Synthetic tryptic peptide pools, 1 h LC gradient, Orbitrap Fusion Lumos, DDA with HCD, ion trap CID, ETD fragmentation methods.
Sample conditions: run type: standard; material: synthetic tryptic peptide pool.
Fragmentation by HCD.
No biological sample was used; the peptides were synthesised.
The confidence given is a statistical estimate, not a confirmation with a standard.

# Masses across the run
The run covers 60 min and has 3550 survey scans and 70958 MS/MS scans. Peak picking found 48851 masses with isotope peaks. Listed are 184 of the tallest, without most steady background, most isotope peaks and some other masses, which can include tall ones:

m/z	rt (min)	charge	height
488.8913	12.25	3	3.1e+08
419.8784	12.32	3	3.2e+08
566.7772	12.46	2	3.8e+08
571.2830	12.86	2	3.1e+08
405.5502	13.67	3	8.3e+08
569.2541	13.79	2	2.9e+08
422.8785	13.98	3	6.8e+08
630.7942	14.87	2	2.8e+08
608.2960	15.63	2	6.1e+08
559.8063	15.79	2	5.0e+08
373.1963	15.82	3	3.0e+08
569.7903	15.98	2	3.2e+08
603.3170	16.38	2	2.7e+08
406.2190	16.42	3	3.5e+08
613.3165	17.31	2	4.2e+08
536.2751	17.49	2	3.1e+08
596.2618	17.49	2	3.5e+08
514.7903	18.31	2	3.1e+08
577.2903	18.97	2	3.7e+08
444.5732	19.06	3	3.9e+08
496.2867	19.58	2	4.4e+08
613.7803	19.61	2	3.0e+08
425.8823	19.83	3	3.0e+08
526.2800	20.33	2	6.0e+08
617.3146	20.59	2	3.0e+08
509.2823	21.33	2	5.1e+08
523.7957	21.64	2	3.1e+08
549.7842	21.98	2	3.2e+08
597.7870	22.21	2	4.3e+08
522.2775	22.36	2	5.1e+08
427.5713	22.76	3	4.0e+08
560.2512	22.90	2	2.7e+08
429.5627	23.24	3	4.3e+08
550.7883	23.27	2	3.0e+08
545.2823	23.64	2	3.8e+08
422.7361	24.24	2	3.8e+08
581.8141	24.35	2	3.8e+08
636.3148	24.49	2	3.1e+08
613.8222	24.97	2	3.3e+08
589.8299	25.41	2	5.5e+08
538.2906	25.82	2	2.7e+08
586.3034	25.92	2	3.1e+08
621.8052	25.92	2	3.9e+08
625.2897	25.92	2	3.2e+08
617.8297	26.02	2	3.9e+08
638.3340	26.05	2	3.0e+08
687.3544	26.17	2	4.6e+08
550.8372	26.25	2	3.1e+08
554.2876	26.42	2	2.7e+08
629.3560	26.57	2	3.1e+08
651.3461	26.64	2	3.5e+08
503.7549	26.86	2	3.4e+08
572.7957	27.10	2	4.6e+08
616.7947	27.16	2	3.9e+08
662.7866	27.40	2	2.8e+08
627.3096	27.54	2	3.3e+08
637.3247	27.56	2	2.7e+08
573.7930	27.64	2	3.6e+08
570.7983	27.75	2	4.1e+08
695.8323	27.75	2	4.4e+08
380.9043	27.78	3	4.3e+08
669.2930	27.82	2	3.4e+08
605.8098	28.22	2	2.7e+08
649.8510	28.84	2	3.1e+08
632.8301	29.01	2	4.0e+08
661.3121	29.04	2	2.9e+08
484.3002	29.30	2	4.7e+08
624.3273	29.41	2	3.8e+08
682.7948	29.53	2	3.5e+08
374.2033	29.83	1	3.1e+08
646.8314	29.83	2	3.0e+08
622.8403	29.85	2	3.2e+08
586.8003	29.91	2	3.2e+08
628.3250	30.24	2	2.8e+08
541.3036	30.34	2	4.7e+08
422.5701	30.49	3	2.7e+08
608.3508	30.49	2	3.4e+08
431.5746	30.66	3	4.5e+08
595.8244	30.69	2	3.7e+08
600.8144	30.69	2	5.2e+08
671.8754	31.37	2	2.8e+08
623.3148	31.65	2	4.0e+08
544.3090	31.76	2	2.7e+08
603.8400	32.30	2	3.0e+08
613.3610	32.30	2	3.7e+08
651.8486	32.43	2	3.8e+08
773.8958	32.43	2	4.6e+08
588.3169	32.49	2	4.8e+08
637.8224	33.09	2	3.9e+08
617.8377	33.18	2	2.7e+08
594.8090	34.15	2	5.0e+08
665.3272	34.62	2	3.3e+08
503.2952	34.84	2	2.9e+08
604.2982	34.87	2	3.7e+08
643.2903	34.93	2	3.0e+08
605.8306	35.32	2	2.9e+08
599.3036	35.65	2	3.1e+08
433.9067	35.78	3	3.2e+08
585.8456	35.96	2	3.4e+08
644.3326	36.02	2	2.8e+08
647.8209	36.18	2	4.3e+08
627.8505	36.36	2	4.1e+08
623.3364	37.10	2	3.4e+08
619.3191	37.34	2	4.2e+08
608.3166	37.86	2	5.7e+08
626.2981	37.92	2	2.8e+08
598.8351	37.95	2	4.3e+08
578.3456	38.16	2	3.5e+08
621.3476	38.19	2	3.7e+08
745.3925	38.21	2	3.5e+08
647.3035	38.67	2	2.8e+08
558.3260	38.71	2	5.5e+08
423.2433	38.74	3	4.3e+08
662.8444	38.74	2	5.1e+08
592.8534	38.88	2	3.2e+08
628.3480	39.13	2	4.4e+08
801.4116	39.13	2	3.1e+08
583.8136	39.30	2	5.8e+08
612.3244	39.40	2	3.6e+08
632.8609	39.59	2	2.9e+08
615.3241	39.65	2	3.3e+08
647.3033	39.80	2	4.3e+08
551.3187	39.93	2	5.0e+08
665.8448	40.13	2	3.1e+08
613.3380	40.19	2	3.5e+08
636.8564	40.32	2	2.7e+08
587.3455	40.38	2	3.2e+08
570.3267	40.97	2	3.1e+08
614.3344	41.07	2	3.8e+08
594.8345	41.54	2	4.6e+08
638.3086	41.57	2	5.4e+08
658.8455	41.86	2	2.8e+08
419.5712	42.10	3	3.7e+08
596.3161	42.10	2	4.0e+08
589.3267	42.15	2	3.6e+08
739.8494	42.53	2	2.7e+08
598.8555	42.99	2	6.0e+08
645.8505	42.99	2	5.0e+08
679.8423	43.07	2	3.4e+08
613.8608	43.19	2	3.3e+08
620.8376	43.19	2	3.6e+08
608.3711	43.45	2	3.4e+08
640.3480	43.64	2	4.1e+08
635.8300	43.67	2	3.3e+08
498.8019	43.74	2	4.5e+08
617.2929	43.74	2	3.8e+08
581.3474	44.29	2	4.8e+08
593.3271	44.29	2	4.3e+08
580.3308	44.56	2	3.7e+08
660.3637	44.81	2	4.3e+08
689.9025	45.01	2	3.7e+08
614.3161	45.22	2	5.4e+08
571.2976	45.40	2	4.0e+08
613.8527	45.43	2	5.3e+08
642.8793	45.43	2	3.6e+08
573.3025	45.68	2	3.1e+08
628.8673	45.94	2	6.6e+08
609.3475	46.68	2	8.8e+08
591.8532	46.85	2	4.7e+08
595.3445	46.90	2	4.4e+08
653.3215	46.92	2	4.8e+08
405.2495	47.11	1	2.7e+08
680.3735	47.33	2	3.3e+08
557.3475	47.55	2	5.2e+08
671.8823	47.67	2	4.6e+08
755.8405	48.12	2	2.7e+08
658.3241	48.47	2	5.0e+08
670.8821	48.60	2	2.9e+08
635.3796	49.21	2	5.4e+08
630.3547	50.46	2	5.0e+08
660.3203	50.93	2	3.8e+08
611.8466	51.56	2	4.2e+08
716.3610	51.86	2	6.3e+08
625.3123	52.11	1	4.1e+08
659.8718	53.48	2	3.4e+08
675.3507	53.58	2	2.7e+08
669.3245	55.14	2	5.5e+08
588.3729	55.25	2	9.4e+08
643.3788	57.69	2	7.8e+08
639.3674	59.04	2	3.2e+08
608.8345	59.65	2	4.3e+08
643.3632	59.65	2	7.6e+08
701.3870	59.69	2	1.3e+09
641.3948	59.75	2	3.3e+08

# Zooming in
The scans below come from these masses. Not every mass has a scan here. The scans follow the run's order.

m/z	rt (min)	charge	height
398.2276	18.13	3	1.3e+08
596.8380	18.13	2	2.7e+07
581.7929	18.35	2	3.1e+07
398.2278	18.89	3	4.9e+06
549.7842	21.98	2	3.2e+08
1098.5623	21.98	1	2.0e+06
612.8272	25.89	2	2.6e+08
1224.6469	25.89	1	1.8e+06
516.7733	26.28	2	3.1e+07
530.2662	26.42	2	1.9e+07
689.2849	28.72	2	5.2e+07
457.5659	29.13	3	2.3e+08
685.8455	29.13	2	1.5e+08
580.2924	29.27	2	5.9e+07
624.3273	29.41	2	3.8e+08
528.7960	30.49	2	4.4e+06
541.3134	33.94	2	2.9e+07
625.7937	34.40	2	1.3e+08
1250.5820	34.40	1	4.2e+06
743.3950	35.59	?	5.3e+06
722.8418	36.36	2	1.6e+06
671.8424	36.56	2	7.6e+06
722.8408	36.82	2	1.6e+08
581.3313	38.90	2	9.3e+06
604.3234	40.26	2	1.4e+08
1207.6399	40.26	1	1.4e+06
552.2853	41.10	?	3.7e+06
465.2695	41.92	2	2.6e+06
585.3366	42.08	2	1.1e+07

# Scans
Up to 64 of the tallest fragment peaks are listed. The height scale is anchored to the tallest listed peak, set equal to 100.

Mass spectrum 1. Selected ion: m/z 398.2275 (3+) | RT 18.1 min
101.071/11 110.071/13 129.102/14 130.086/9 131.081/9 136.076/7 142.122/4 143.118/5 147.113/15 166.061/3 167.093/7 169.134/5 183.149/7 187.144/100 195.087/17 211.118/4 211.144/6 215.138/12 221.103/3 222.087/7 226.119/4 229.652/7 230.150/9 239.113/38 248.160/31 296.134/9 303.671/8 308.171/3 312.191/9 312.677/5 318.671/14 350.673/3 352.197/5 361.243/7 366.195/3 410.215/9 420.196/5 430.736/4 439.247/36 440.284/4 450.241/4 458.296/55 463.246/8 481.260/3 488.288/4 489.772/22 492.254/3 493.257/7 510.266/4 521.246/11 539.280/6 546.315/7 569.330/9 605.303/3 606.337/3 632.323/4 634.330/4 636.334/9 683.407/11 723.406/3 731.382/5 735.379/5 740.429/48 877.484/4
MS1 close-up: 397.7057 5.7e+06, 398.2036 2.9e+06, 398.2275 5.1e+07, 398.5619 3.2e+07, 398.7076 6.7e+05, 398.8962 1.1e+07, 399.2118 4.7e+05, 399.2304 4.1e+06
Interpreted peaks:
ion	m/z
y1	147.113
y2	248.160
y3	361.243
y4	458.296
y4(2+)	229.652
y6	683.407
y7	740.429
y8	877.484
y8(2+)	439.247
y9(2+)	489.772
y10(2+)	546.315
b2	215.138
b5	510.266
b7	735.379
y1-H2O	129.102
y1-NH3	130.086
y2-H2O	230.150
y4-H2O	440.284
y5-NH3	569.330
y7-NH3	723.406
y8-NH3(2+)	430.736
y9-NH3(2+)	481.260
b5-H2O	492.254
a2	187.144
internal HG-CO	167.093
internal PL-CO	183.149
internal HG	195.087
internal TH-CO	211.118
internal PL	211.144
internal TH-H2O	221.103
internal PQ	226.119
internal TH	239.113
internal THG	296.134
internal PLT	312.191
internal LTH	352.197
internal HGPQ	420.196
imm. Q	101.071
imm. H	110.071
Potential peptides:
  TLTHGPQPLTK [99%]

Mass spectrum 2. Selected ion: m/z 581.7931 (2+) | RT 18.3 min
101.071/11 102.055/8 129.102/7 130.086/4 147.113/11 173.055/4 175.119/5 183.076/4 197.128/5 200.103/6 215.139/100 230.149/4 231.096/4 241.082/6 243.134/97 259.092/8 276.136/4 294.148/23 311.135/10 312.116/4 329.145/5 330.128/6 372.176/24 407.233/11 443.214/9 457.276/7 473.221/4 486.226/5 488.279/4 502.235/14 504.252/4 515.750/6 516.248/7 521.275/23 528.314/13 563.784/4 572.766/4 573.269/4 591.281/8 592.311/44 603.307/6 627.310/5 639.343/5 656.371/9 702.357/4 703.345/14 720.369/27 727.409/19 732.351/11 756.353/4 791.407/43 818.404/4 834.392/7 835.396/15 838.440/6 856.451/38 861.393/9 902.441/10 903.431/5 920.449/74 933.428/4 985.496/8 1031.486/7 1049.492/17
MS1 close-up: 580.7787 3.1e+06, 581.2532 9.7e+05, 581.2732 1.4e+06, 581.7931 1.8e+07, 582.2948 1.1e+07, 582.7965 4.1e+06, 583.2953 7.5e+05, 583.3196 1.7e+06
Interpreted peaks:
ion	m/z
y1	147.113
y2	294.148
y3	407.233
y4	521.275
y5	592.311
y6	720.369
y7	791.407
y8	920.449
y9	1049.492
b2	243.134
b3	372.176
b4	443.214
b7	756.353
y1-H2O	129.102
y1-NH3	130.086
y2-CH4SO	230.149
y2-H2O	276.136
y4-CH4SO	457.276
y4-NH3	504.252
y5-CH4SO	528.314
y6-CH4SO	656.371
y6-NH3	703.345
y7-CH4SO	727.409
y8-CH4SO	856.451
y8-H2O	902.441
y8-NH3	903.431
y9-CH4SO	985.496
y9-H2O	1031.486
y9-H2O(2+)	516.248
a2	215.139
internal AQ	200.103
internal EE-CO	231.096
internal EE-H2O	241.082
internal EE	259.092
internal EAQ-H2O	311.135
internal EEA-H2O	312.116
internal EAQ	329.145
internal EEA	330.128
imm. Q	101.071
imm. E	102.055
Potential peptides:
  LEEAQANIM[Oxidation]K [99%]

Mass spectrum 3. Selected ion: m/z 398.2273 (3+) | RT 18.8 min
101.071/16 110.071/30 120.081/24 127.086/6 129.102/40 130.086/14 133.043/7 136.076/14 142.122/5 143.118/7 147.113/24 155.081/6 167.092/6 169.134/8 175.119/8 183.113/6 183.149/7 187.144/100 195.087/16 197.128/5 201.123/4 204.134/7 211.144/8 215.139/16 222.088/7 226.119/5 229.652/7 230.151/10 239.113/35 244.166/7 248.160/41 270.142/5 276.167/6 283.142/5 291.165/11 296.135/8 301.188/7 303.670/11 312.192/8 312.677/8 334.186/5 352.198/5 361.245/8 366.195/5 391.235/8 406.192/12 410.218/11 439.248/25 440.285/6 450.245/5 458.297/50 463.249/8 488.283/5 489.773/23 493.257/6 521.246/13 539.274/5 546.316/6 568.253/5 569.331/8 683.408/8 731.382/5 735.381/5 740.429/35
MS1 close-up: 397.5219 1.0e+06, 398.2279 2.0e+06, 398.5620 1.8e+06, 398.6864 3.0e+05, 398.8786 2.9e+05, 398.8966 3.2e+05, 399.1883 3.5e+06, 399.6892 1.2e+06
The same precursor as scan 1. Recurring here: scan 1's y3, y4, y4(2+), y6, y7, y8(2+), y9(2+) and y10(2+).
Interpreted peaks:
ion	m/z
y1	147.113
y2	248.160
y3	361.245
y4	458.297
y4(2+)	229.652
y6	683.408
y7	740.429
y8(2+)	439.248
y9(2+)	489.773
y10(2+)	546.316
b2	215.139
b7	735.381
y1-H2O	129.102
y1-NH3	130.086
y2-H2O	230.151
y4-H2O	440.285
y5-NH3	569.331
b2-H2O	197.128
a2	187.144
internal GP-CO	127.086
internal GP	155.081
internal HG-CO	167.092
internal PL-CO	183.149
internal HG	195.087
internal PL	211.144
internal PQ	226.119
internal TH	239.113
internal GPQ	283.142
internal THG	296.135
internal PLT	312.192
internal LTH-H2O	334.186
internal LTH	352.198
imm. Q	101.071
imm. H	110.071
Potential peptides:
  TLTHGPQPLTK [99%]

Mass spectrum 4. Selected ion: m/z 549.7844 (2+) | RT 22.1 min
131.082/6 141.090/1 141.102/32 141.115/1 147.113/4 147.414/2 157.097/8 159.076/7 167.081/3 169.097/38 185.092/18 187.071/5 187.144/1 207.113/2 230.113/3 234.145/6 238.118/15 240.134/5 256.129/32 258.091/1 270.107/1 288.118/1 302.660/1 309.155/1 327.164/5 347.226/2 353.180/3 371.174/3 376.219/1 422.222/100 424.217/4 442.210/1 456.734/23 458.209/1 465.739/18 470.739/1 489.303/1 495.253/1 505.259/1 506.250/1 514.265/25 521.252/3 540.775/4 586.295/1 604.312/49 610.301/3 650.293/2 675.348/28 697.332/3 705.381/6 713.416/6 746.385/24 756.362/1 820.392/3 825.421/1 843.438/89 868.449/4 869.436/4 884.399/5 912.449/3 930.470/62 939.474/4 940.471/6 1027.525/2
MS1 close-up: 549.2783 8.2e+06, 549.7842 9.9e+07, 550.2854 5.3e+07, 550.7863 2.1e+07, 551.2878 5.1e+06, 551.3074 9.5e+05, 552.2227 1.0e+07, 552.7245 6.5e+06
Interpreted peaks:
ion	m/z
y1	147.113
y2	234.145
y3	347.226
y5	604.312
y5(2+)	302.660
y6	675.348
y7	746.385
y8	843.438
y8(2+)	422.222
y9	930.470
y9(2+)	465.739
y10	1027.525
y10(2+)	514.265
b2	169.097
b3	256.129
b4	353.180
b5	424.217
b6	495.253
y5-H2O	586.295
y8-H2O	825.421
y9-H2O(2+)	456.734
y10-H2O(2+)	505.259
b3-H2O	238.118
a2	141.102
prec-H2O(2+)	540.775
internal PS-CO	157.097
internal PS-H2O	167.081
internal PS	185.092
internal PAA	240.134
internal PC[Carbamidomethyl]	258.091
internal SPAA	327.164
internal PC[Carbamidomethyl]L	371.174
internal APC[Carbamidomethyl]L	442.210
internal PC[Carbamidomethyl]LS	458.209
internal PAAPC[Carbamidomethyl]L	610.301
Potential peptides:
  APSPAAPC[Carbamidomethyl]LSK [99%]

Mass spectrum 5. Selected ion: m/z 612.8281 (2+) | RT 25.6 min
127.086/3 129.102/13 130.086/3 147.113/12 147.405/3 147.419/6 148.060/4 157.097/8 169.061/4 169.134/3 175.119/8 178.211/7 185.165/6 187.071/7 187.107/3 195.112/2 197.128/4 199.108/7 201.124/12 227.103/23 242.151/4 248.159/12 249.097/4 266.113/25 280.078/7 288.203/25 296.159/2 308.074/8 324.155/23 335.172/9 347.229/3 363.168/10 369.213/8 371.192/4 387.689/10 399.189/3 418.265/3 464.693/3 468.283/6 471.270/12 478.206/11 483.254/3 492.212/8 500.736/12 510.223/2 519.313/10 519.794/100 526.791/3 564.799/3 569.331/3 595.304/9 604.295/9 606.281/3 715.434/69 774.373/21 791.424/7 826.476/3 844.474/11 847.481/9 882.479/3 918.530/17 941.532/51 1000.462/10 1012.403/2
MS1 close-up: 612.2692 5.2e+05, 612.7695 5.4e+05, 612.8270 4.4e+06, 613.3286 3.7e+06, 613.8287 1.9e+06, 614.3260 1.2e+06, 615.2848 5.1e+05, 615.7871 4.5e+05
Interpreted peaks:
ion	m/z
y1	147.113
y2	248.159
y3	347.229
y4	418.265
y5	519.313
y7	715.434
y8	844.474
y9	941.532
y9(2+)	471.270
y10(2+)	519.794
b2	187.071
b5	510.223
y1-H2O	129.102
y1-NH3	130.086
y8-H2O	826.476
b2-H2O	169.061
b3-H2O	266.113
b4-H2O	363.168
b5-H2O	492.212
internal PV-CO	169.134
internal PP	195.112
internal PV	197.128
internal PE-CO	199.108
internal VT	201.124
internal PE	227.103
internal PPE	324.155
internal PVTA	369.213
internal PVTAV	468.283
internal PVTAVT	569.331
internal PEPVTA	595.304
Potential peptides:
  EGPPEPVTAVTK [99%]

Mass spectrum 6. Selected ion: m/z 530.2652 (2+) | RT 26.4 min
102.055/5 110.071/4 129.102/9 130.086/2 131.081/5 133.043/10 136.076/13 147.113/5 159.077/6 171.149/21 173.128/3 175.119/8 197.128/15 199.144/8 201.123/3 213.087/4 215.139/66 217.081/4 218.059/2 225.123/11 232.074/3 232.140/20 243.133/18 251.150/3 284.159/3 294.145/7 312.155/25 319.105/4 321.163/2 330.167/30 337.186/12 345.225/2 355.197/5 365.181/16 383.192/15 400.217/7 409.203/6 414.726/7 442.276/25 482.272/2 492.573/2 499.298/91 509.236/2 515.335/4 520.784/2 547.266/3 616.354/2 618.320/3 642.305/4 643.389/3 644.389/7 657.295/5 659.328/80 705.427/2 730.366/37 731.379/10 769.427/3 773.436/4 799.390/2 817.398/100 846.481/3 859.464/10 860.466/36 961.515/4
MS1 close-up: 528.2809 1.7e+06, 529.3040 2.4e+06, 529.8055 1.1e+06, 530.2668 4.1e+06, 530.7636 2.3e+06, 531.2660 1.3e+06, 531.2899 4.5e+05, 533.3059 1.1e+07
Interpreted peaks:
ion	m/z
y1	175.119
y2	232.140
y3	345.225
y4	442.276
y5	499.298
y6	659.328
y7	730.366
y8	817.398
y8(2+)	409.203
b2	243.133
b3	330.167
y5-NH3	482.272
y6-NH3	642.305
y8-H2O	799.390
b2-H2O	225.123
b3-H2O	312.155
b4-H2O	383.192
a1	102.055
a2	215.139
internal SA-CO	131.081
internal SA	159.077
internal LS-CO	173.128
internal LS	201.123
internal C[Carbamidomethyl]G	218.059
internal AC[Carbamidomethyl]	232.074
internal SAC[Carbamidomethyl]	319.105
imm. C(cam)	133.043
y7 M+1	731.379
Potential peptides:
  ELSAC[Carbamidomethyl]GPLGR [99%]

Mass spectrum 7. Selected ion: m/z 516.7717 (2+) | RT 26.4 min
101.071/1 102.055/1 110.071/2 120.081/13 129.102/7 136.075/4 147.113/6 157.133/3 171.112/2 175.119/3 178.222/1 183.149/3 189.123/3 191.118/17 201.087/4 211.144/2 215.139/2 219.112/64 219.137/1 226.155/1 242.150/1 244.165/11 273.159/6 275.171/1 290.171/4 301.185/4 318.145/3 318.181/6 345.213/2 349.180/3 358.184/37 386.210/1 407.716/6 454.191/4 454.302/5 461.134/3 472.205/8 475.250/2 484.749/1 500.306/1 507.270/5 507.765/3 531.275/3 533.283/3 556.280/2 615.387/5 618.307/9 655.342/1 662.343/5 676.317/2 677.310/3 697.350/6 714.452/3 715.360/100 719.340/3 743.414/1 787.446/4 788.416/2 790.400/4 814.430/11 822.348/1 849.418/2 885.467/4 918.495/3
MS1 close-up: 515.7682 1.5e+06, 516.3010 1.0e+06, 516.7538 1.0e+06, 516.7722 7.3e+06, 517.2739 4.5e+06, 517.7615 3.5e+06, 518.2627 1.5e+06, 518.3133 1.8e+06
Interpreted peaks:
ion	m/z
y1	147.113
y2	244.165
y3	345.213
y5	531.275
y6	618.307
y7	715.360
y7(2+)	358.184
y8	814.430
y8(2+)	407.716
y9	885.467
b2	219.112
b3	318.181
y1-H2O	129.102
y2-H2O	226.155
y7-H2O	697.350
y7-H2O(2+)	349.180
a2	191.118
prec-H2O(2+)	507.765
internal AV	171.112
internal PSGET	472.205
imm. E	102.055
imm. F	120.081
Potential peptides:
  FAVPSGETPK [99%]

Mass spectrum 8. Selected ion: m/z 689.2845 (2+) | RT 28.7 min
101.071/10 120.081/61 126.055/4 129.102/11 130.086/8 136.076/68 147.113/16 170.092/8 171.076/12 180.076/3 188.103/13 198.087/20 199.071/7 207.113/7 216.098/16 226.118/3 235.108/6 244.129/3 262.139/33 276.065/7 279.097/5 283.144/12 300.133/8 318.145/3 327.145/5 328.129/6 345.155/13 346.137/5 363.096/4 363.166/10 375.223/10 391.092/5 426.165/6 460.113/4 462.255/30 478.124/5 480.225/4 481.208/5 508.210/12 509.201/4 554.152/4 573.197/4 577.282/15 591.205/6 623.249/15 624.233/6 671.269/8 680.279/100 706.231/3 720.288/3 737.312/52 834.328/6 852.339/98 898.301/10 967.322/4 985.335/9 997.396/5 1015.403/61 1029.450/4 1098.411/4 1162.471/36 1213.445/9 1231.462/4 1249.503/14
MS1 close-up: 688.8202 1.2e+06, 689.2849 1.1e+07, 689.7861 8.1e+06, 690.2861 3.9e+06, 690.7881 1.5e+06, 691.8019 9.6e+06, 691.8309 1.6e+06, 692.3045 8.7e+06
Interpreted peaks:
ion	m/z
y1	147.113
y2	262.139
y3	375.223
y4	462.255
y5	577.282
y6	737.312
y7	852.339
y8	1015.403
y8(2+)	508.210
y9	1162.471
y10	1249.503
b2	216.098
b3	363.166
b10	1231.462
y1-H2O	129.102
y1-NH3	130.086
y2-H2O	244.129
y6-NH3	720.288
y7-H2O	834.328
y8-H2O	997.396
b2-H2O	198.087
b2-NH3	199.071
b3-H2O	345.155
b3-NH3	346.137
b4-NH3	509.201
b5-H2O	623.249
b5-NH3	624.233
b7-H2O	898.301
b8-H2O	985.335
b9-H2O	1098.411
b10-H2O	1213.445
a1	101.071
a2	188.103
prec-H2O(2+)	680.279
internal SF-CO	207.113
internal SF	235.108
internal DC[Carbamidomethyl]	276.065
internal YD	279.097
internal C[Carbamidomethyl]DS	363.096
internal DC[Carbamidomethyl]D	391.092
internal FYD	426.165
internal DC[Carbamidomethyl]DS	478.124
internal YDC[Carbamidomethyl]D	554.152
imm. F	120.081
imm. Y	136.076
Potential peptides:
  QSFYDC[Carbamidomethyl]DSLDK [99%]

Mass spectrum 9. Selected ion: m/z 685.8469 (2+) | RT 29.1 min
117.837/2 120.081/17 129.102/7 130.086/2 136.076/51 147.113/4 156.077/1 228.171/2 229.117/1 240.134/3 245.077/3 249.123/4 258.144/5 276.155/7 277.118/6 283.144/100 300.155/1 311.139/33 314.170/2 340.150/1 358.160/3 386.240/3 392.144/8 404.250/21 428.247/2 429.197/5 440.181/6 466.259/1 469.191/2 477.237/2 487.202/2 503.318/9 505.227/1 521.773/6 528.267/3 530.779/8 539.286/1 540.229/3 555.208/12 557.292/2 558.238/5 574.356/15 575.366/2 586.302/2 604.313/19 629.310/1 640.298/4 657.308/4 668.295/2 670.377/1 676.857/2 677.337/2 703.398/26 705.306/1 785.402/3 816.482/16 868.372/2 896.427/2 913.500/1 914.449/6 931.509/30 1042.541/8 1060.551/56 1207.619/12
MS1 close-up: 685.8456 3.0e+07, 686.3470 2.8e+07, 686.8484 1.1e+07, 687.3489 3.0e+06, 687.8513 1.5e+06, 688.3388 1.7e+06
Interpreted peaks:
ion	m/z
y1	147.113
y2	276.155
y3	404.250
y4	503.318
y5	574.356
y6	703.398
y7	816.482
y8	931.509
y8(2+)	466.259
y9	1060.551
y9(2+)	530.779
y10	1207.619
y10(2+)	604.313
b2	311.139
b3	440.181
b4	555.208
b5	668.295
b7	868.372
y1-H2O	129.102
y1-NH3	130.086
y2-H2O	258.144
y3-H2O	386.240
y8-H2O	913.500
y9-H2O	1042.541
y9-H2O(2+)	521.773
a2	283.144
a5	640.298
prec-NH3(2+)	677.337
internal VK	228.171
internal DI	229.117
internal ED	245.077
internal FE-CO	249.123
internal FE	277.118
internal EAV	300.155
internal IEA	314.170
internal EDI-H2O	340.150
internal EDI	358.160
internal FED	392.144
internal EAVK	428.247
internal DIEA	429.197
internal EDIE	487.202
internal FEDI	505.227
imm. F	120.081
imm. Y	136.076
y5 M+1	575.366
Potential peptides:
  YFEDIEAVKEK [99%]

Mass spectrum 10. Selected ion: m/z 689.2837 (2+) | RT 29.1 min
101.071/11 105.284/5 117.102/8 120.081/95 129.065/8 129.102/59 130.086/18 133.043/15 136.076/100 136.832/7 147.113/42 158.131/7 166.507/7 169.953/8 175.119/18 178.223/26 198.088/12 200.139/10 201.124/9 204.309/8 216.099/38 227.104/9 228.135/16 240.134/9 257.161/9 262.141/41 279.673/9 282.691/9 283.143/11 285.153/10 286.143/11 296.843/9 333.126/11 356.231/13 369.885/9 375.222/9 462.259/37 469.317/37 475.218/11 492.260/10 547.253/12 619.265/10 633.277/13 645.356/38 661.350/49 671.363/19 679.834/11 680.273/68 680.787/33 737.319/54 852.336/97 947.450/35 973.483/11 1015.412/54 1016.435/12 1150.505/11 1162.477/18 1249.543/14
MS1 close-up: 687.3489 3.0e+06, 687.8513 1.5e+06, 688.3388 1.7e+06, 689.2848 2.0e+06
The same precursor as scan 8 and at about the same time. Recurring here: scan 8's y1, y2, y3, y4, y6, y7, y8 and y9.
Interpreted peaks:
ion	m/z
y1	147.113
y2	262.141
y3	375.222
y4	462.259
y6	737.319
y7	852.336
y8	1015.412
y9	1162.477
b2	216.099
y1-H2O	129.102
y1-NH3	130.086
b2-H2O	198.088
a1	101.071
prec-H2O(2+)	680.273
internal SL	201.124
imm. F	120.081
imm. C(cam)	133.043
imm. Y	136.076
Potential peptides:
  QSFYDC[Carbamidomethyl]DSLDK [99%]

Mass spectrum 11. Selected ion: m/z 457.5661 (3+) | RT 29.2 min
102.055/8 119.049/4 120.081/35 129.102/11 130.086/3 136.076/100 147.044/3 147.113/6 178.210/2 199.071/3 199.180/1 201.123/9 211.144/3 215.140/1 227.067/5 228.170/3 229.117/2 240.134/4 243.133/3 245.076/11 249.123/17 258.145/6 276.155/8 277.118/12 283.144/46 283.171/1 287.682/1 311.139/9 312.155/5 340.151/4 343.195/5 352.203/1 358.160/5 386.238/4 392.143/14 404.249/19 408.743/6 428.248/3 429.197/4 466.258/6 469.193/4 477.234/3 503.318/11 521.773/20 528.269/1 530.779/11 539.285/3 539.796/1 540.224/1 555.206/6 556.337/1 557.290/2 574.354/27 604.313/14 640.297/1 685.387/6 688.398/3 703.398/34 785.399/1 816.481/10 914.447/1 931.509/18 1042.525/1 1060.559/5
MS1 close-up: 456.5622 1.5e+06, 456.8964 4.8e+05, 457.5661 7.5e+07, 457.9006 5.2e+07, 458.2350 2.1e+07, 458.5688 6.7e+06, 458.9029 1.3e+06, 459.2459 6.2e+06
Same neutral mass as scan 9, in a different charge state and at about the same time. Recurring here: that scan's y5, y6, y7, y8, y8(2+), y9, y9(2+) and y10(2+).
Interpreted peaks:
ion	m/z
y1	147.113
y2	276.155
y3	404.249
y4	503.318
y5	574.354
y5(2+)	287.682
y6	703.398
y6(2+)	352.203
y7	816.481
y7(2+)	408.743
y8	931.509
y8(2+)	466.258
y9	1060.559
y9(2+)	530.779
y10(2+)	604.313
b2	311.139
b4	555.206
y1-H2O	129.102
y1-NH3	130.086
y2-H2O	258.145
y3-H2O	386.238
y6-H2O	685.387
y6-H2O(2+)	343.195
y9-H2O(2+)	521.773
a2	283.144
internal DI-CO	201.123
internal IE-CO	215.140
internal ED-H2O	227.067
internal VK	228.170
internal DI	229.117
internal IE	243.133
internal ED	245.076
internal FE-CO	249.123
internal FE	277.118
internal EDI-H2O	340.151
internal EDI	358.160
internal FED	392.143
internal EAVK	428.248
internal DIEA	429.197
imm. E	102.055
imm. F	120.081
imm. Y	136.076
Potential peptides:
  YFEDIEAVKEK [99%]

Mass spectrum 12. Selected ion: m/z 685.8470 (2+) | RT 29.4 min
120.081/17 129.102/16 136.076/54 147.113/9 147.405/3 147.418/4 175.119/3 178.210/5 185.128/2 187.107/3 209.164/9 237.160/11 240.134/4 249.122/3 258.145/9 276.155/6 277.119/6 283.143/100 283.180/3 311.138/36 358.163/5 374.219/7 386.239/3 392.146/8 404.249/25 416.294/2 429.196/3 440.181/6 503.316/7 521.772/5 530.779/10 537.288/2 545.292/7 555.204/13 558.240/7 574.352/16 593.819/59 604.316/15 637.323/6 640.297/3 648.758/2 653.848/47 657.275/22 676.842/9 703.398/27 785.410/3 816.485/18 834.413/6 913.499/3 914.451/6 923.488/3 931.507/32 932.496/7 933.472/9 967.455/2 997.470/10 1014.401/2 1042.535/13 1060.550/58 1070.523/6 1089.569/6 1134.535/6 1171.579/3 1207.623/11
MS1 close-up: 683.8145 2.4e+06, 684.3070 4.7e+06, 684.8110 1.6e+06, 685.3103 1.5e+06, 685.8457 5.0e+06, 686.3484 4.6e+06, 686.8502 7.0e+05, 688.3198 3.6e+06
Same precursor as scan 9 and at about the same time. Shared peaks include that scan's y5, y6, y7, y8, y9, y9(2+), y10 and y10(2+).
Interpreted peaks:
ion	m/z
y1	147.113
y2	276.155
y3	404.249
y4	503.316
y5	574.352
y6	703.398
y7	816.485
y8	931.507
y9	1060.550
y9(2+)	530.779
y10	1207.623
y10(2+)	604.316
b2	311.138
b3	440.181
b4	555.204
y1-H2O	129.102
y2-H2O	258.145
y3-H2O	386.239
y8-H2O	913.499
y9-H2O	1042.535
y9-H2O(2+)	521.772
a2	283.143
prec-H2O(2+)	676.842
internal FE-CO	249.122
internal FE	277.119
internal EDI	358.163
internal FED	392.146
internal DIEA	429.196
imm. F	120.081
imm. Y	136.076
y8 M+1	932.496
Potential peptides:
  YFEDIEAVKEK [99%]

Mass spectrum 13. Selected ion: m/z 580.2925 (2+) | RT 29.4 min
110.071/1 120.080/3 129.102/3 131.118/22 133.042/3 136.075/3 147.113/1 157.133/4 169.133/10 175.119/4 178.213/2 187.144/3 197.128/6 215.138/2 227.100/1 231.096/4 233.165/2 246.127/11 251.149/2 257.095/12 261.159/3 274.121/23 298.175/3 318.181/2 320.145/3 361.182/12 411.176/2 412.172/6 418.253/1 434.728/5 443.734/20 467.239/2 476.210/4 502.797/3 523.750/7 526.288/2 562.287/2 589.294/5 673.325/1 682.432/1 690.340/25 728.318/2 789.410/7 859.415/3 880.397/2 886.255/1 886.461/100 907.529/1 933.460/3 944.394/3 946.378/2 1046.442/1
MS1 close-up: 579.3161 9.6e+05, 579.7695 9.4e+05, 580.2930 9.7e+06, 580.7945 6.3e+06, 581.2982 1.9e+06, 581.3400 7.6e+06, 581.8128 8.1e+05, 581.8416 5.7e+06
Interpreted peaks:
ion	m/z
y1	175.119
y3	361.182
y4	476.210
y5	589.294
y6	690.340
y7	789.410
y8	886.461
y8(2+)	443.734
y9(2+)	523.750
b2	274.121
y8-H2O(2+)	434.728
a2	246.127
internal PV-CO	169.133
internal TL-CO	187.144
internal PV	197.128
internal TL	215.138
internal PVT	298.175
internal PVTLD	526.288
imm. C(cam)	133.042
Potential peptides:
  LC[Carbamidomethyl]PVTLDGER [99%]

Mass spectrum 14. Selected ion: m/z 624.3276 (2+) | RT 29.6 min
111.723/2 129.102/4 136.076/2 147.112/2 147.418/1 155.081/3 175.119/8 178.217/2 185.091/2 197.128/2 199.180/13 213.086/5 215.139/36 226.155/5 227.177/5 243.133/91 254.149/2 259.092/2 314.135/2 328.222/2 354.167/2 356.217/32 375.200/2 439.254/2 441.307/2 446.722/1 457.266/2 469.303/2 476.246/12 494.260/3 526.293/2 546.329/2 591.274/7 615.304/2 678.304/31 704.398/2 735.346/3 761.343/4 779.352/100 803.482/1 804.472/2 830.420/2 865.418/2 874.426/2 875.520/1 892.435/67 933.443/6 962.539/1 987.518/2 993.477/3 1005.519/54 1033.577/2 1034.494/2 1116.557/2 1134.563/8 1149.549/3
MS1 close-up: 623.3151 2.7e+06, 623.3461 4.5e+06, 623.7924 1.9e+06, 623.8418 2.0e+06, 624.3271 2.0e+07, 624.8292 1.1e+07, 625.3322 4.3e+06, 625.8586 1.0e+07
Interpreted peaks:
ion	m/z
y1	175.119
y3	375.200
y4	476.246
y5	591.274
y6	678.304
y7	779.352
y8	892.435
y8(2+)	446.722
y9	1005.519
y10	1134.563
b2	243.133
b3	356.217
b4	469.303
y7-H2O	761.343
y8-H2O	874.426
y9-H2O	987.518
y9-H2O(2+)	494.260
y10-H2O	1116.557
a2	215.139
a3	328.222
a4	441.307
internal II-CO	199.180
internal II	227.177
internal EIIT	457.266
Potential peptides:
  IEIITSDTAER [99%]

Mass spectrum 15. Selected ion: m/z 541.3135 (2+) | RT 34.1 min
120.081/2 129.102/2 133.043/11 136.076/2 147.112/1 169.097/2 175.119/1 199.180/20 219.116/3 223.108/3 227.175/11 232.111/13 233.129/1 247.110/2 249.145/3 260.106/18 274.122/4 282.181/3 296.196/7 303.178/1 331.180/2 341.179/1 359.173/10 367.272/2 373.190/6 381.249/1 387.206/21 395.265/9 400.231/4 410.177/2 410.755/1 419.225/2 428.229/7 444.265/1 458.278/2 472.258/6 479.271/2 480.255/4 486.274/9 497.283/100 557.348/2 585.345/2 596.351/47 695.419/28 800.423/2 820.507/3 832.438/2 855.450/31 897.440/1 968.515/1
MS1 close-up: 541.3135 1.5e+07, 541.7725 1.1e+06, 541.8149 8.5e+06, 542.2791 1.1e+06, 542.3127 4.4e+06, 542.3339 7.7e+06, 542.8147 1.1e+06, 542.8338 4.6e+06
Interpreted peaks:
ion	m/z
y3	303.178
y4	400.231
y5	497.283
y5(2+)	249.145
y6	596.351
y7	695.419
y8	855.450
y8(2+)	428.229
b2	227.175
b3	387.206
b4	486.274
b5	585.345
y5-NH3	480.255
a2	199.180
a4	458.278
a5	557.348
internal C[Carbamidomethyl]V-CO	232.111
internal C[Carbamidomethyl]V	260.106
internal LC[Carbamidomethyl]	274.122
internal VVP	296.196
internal C[Carbamidomethyl]VV	359.173
internal LC[Carbamidomethyl]V	373.190
internal LC[Carbamidomethyl]VV	472.258
imm. C(cam)	133.043
Potential peptides:
  LLC[Carbamidomethyl]VVPPRAG [99%]

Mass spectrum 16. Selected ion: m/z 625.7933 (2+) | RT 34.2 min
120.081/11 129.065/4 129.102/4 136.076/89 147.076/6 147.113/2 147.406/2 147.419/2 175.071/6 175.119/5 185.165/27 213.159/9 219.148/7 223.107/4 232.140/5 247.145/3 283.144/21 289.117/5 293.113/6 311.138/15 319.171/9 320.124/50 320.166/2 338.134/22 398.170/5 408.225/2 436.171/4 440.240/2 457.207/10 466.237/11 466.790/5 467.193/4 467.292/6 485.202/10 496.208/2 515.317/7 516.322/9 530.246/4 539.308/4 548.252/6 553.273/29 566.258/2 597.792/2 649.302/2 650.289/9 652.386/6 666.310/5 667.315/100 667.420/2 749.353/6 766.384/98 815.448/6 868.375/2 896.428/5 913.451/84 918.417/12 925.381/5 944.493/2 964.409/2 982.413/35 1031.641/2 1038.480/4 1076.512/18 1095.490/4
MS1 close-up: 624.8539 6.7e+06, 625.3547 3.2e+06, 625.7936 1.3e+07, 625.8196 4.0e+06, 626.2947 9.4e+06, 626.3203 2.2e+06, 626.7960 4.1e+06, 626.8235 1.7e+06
Interpreted peaks:
ion	m/z
y1	175.119
y2	232.140
y3	319.171
y4	466.237
y5	553.273
y6	667.315
y7	766.384
y8	913.451
y9	1076.512
b2	175.071
b3	338.134
b4	485.202
y6-H2O	649.302
y6-NH3	650.289
y7-NH3	749.353
y8-NH3	896.428
y9-NH3(2+)	530.246
b3-H2O	320.124
b4-H2O	467.193
b5-H2O	566.258
a2	147.076
a4	457.207
internal FV-CO	219.148
internal FV	247.145
internal YF-CO	283.144
internal YF	311.138
internal SYF	398.170
imm. F	120.081
imm. Y	136.076
Potential peptides:
  SSYFVNSFSGR [99%]

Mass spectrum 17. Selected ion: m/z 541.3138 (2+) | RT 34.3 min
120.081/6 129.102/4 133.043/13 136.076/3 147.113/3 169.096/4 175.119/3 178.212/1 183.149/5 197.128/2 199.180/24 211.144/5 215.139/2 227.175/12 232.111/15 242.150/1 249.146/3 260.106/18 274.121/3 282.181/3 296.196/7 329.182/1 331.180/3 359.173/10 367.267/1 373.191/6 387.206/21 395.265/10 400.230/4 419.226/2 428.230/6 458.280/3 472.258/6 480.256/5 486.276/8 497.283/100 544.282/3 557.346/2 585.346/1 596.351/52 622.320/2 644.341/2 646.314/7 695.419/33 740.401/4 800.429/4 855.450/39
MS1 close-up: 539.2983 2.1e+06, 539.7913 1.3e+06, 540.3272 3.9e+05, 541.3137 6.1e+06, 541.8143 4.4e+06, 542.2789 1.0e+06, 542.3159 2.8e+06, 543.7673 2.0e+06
The same precursor as scan 15 and at about the same time. Recurring here: that scan's b5, y4, y5, y5(2+), y6, y7, y8 and y8(2+).
Interpreted peaks:
ion	m/z
y4	400.230
y5	497.283
y5(2+)	249.146
y6	596.351
y7	695.419
y8	855.450
y8(2+)	428.230
b2	227.175
b3	387.206
b4	486.276
b5	585.346
y5-NH3	480.256
a2	199.180
a4	458.280
a5	557.346
internal VP	197.128
internal C[Carbamidomethyl]V-CO	232.111
internal C[Carbamidomethyl]V	260.106
internal LC[Carbamidomethyl]	274.121
internal VVP	296.196
internal C[Carbamidomethyl]VV	359.173
internal LC[Carbamidomethyl]V	373.191
internal LC[Carbamidomethyl]VV	472.258
imm. C(cam)	133.043
Potential peptides:
  LLC[Carbamidomethyl]VVPPRAG [99%]

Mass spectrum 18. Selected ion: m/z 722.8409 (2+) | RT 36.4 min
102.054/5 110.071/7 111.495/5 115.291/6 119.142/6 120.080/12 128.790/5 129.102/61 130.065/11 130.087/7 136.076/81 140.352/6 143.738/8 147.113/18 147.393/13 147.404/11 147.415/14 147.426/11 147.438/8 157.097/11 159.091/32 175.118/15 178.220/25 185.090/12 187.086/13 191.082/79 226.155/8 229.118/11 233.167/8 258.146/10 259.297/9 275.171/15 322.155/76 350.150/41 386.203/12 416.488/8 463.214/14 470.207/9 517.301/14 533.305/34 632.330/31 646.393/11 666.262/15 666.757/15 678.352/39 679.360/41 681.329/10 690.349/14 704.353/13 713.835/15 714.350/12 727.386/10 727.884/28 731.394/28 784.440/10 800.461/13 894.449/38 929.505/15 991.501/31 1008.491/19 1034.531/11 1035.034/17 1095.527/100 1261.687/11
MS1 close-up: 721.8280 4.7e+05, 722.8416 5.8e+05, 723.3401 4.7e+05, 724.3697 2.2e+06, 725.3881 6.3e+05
Interpreted peaks:
ion	m/z
y1	147.113
y2	275.171
y4	517.301
y5	632.330
y6	731.394
y7	894.449
y8	1008.491
y9	1095.527
b2	350.150
y1-H2O	129.102
y1-NH3	130.087
y2-NH3	258.146
y3-H2O	386.203
a2	322.155
prec-H2O(2+)	713.835
internal DL	229.118
imm. E	102.054
imm. Y	136.076
imm. W	159.091
Potential peptides:
  YWSNYVDLEQK [99%]

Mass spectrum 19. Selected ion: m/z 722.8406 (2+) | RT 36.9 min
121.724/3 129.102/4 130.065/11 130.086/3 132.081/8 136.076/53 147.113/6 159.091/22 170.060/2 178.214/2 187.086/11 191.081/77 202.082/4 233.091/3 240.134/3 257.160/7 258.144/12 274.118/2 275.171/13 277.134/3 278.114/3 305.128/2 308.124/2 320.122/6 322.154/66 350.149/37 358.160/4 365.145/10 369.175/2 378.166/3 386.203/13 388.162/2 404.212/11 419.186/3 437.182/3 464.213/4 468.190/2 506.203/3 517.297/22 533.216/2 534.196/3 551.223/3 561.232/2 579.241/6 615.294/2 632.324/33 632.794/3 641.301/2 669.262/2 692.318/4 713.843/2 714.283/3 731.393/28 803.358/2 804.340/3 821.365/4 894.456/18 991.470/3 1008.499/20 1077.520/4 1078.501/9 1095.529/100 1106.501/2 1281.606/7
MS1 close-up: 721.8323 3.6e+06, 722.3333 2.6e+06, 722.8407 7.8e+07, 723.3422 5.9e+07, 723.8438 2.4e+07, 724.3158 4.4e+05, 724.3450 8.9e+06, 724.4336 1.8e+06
Same precursor as scan 18 and at about the same time. The peaks in common include scan 18's y1, y2, y4, y5, y6, y7, y8 and y9.
Interpreted peaks:
ion	m/z
y1	147.113
y2	275.171
y3	404.212
y4	517.297
y5	632.324
y6	731.393
y7	894.456
y8	1008.499
y9	1095.529
y10	1281.606
b2	350.149
b3	437.182
b4	551.223
b5	714.283
y1-H2O	129.102
y1-NH3	130.086
y2-H2O	257.160
y2-NH3	258.144
y3-H2O	386.203
y5-NH3	615.294
y8-NH3	991.470
y9-H2O	1077.520
y9-NH3	1078.501
y10-NH3(2+)	632.794
b4-H2O	533.216
b4-NH3	534.196
a2	322.154
internal SN	202.082
internal WS	274.118
internal NY	278.114
internal DLE	358.160
internal SNY	365.145
internal YVD	378.166
internal WSN	388.162
internal SNYV	464.213
imm. Y	136.076
imm. W	159.091
Potential peptides:
  YWSNYVDLEQK [99%]

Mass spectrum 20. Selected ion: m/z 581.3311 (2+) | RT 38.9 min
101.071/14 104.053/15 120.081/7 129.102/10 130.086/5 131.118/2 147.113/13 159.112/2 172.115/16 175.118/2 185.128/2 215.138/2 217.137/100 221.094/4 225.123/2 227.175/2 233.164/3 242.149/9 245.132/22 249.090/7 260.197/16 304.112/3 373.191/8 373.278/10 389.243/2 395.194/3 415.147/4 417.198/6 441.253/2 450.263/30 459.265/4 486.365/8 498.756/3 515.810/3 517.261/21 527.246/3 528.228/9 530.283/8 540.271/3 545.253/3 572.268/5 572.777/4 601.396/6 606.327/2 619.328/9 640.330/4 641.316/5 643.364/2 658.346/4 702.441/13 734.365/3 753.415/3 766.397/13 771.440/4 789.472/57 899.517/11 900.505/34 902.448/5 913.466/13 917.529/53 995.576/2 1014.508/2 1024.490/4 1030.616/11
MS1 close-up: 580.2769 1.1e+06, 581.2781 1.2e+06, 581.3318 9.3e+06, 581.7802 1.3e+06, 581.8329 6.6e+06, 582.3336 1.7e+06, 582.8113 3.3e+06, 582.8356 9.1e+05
Interpreted peaks:
ion	m/z
y1	147.113
y2	260.197
y3	373.278
y4	486.365
y5	601.396
y6	702.441
y7	789.472
y8	917.529
y8(2+)	459.265
y9	1030.616
y9(2+)	515.810
b2	245.132
b3	373.191
y1-H2O	129.102
y1-NH3	130.086
y8-H2O	899.517
y8-NH3	900.505
y8-H2O(2+)	450.263
a2	217.137
internal LI	227.175
internal LQ	242.149
internal STD	304.112
internal STDL	417.198
imm. Q	101.071
imm. M	104.053
Potential peptides:
  MLQSTDLILK [99%]

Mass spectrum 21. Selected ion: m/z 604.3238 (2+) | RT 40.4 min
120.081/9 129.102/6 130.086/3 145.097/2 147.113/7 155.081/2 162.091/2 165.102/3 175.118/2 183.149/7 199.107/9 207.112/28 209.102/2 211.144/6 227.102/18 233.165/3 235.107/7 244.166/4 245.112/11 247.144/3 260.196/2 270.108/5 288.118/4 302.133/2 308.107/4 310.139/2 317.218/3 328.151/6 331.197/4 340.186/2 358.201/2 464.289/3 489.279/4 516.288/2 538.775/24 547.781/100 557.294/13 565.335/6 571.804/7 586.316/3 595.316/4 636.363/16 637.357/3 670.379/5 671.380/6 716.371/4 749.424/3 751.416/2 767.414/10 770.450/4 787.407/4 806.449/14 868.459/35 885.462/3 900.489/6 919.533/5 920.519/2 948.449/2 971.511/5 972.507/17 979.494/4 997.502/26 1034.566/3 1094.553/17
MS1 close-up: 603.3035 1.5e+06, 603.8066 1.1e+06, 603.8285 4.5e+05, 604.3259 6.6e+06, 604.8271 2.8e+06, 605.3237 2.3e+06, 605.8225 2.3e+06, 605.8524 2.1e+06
Interpreted peaks:
ion	m/z
y1	147.113
y2	260.196
y3	317.218
y4	464.289
y5	565.335
y7	767.414
y8	868.459
y9	997.502
y10	1094.553
y10(2+)	547.781
b2	211.144
b3	340.186
b9	948.449
y1-H2O	129.102
y1-NH3	130.086
y9-H2O	979.494
y10-H2O(2+)	538.775
a2	183.149
prec-H2O(2+)	595.316
internal PE-CO	199.107
internal PE	227.102
internal PET-H2O	310.139
internal PET	328.151
imm. F	120.081
Potential peptides:
  IPETMATFGLK [99%]
Probable second peptide in the scan: ATDLGLFSVQR/2 at m/z 603.83, with y1 175.118, b3 288.118, y4 489.279, y6 749.424, y7 806.449, y8 919.533, y9 1034.566

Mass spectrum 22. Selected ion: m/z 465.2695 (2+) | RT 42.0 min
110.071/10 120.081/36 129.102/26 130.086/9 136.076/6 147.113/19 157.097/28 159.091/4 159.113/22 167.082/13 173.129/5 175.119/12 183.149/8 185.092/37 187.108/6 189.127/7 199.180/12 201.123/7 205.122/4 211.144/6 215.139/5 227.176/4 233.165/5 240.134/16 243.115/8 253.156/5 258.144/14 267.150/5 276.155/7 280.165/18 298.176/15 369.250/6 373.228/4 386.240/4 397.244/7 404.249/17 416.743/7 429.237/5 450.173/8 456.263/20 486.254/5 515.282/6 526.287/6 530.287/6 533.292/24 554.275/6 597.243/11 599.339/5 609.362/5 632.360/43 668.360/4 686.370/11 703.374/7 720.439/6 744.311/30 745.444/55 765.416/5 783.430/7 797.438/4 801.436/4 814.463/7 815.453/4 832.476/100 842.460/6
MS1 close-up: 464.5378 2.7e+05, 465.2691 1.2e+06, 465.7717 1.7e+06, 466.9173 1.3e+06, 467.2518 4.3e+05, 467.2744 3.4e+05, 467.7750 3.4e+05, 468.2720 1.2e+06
Interpreted peaks:
ion	m/z
y1	147.113
y2	276.155
y3	404.249
y4	533.292
y4(2+)	267.150
y5	632.360
y6	745.444
y6(2+)	373.228
y7	832.476
y7(2+)	416.743
b2	185.092
b3	298.176
b4	397.244
b5	526.287
b7	783.430
y1-H2O	129.102
y1-NH3	130.086
y2-H2O	258.144
y3-H2O	386.240
y4-H2O	515.282
y7-H2O	814.463
y7-NH3	815.453
b2-H2O	167.082
b3-H2O	280.165
b7-H2O	765.416
a2	157.097
a4	369.250
prec-H2O(2+)	456.263
internal SL-CO	173.129
internal SL	201.123
internal SLVE	429.237
internal VEKE	486.254
Potential peptides:
  PSLVEKEK [99%]

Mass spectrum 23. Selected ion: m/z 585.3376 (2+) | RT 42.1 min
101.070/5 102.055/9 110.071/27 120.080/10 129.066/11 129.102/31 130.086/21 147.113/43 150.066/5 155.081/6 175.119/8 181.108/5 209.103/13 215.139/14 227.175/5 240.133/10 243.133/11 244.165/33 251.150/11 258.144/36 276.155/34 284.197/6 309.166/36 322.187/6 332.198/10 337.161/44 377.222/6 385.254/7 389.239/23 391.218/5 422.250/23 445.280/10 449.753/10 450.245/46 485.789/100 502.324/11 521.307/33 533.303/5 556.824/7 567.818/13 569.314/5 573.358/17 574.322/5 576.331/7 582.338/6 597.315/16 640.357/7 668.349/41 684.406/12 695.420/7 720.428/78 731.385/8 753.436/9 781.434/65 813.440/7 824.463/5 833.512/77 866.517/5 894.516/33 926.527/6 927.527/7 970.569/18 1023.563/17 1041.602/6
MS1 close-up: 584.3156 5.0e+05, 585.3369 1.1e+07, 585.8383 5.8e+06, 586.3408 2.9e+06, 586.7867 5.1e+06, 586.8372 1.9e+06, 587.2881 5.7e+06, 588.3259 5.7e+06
Interpreted peaks:
ion	m/z
y1	147.113
y2	276.155
y3	389.239
y4	502.324
y5	573.358
y6	720.428
y7	833.512
y8	970.569
y8(2+)	485.789
y9	1041.602
y9(2+)	521.307
y10(2+)	556.824
b2	129.066
b4	337.161
b5	450.245
b6	597.315
b7	668.349
b8	781.434
b8(2+)	391.218
b9	894.516
b10	1023.563
y1-H2O	129.102
y1-NH3	130.086
y2-H2O	258.144
a2	101.070
a4	309.166
a5	422.250
a6	569.314
a7	640.357
a8	753.436
a9	866.517
prec-H2O(2+)	576.331
internal AH-CO	181.108
internal AH	209.103
internal LE-CO	215.139
internal LL	227.175
internal LE	243.133
internal HL	251.150
internal AHL	322.187
internal LFA	332.198
internal LFAL	445.280
imm. E	102.055
imm. H	110.071
imm. F	120.080
Potential peptides:
  GAAHLFALLEK [99%]

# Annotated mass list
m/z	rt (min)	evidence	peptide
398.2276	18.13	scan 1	TLTHGPQPLTK
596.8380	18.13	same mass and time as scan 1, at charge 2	TLTHGPQPLTK
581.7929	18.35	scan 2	LEEAQANIM[Oxidation]K
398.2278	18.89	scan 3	TLTHGPQPLTK
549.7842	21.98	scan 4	APSPAAPC[Carbamidomethyl]LSK
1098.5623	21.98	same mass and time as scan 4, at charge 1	APSPAAPC[Carbamidomethyl]LSK
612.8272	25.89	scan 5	EGPPEPVTAVTK
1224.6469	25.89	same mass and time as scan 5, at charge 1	EGPPEPVTAVTK
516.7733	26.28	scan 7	FAVPSGETPK
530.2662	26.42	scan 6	ELSAC[Carbamidomethyl]GPLGR
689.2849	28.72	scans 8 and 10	QSFYDC[Carbamidomethyl]DSLDK
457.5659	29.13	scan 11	YFEDIEAVKEK
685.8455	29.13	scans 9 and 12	YFEDIEAVKEK
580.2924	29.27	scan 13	LC[Carbamidomethyl]PVTLDGER
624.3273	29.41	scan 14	IEIITSDTAER
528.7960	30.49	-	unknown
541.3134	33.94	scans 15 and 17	LLC[Carbamidomethyl]VVPPRAG
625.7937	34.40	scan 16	SSYFVNSFSGR
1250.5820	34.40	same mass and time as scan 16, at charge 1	SSYFVNSFSGR
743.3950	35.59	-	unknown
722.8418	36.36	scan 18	YWSNYVDLEQK
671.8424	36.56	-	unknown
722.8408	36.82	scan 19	YWSNYVDLEQK
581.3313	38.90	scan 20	MLQSTDLILK
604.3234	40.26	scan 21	IPETMATFGLK
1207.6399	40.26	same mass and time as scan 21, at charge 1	IPETMATFGLK
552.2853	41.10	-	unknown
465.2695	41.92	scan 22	PSLVEKEK
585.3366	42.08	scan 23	GAAHLFALLEK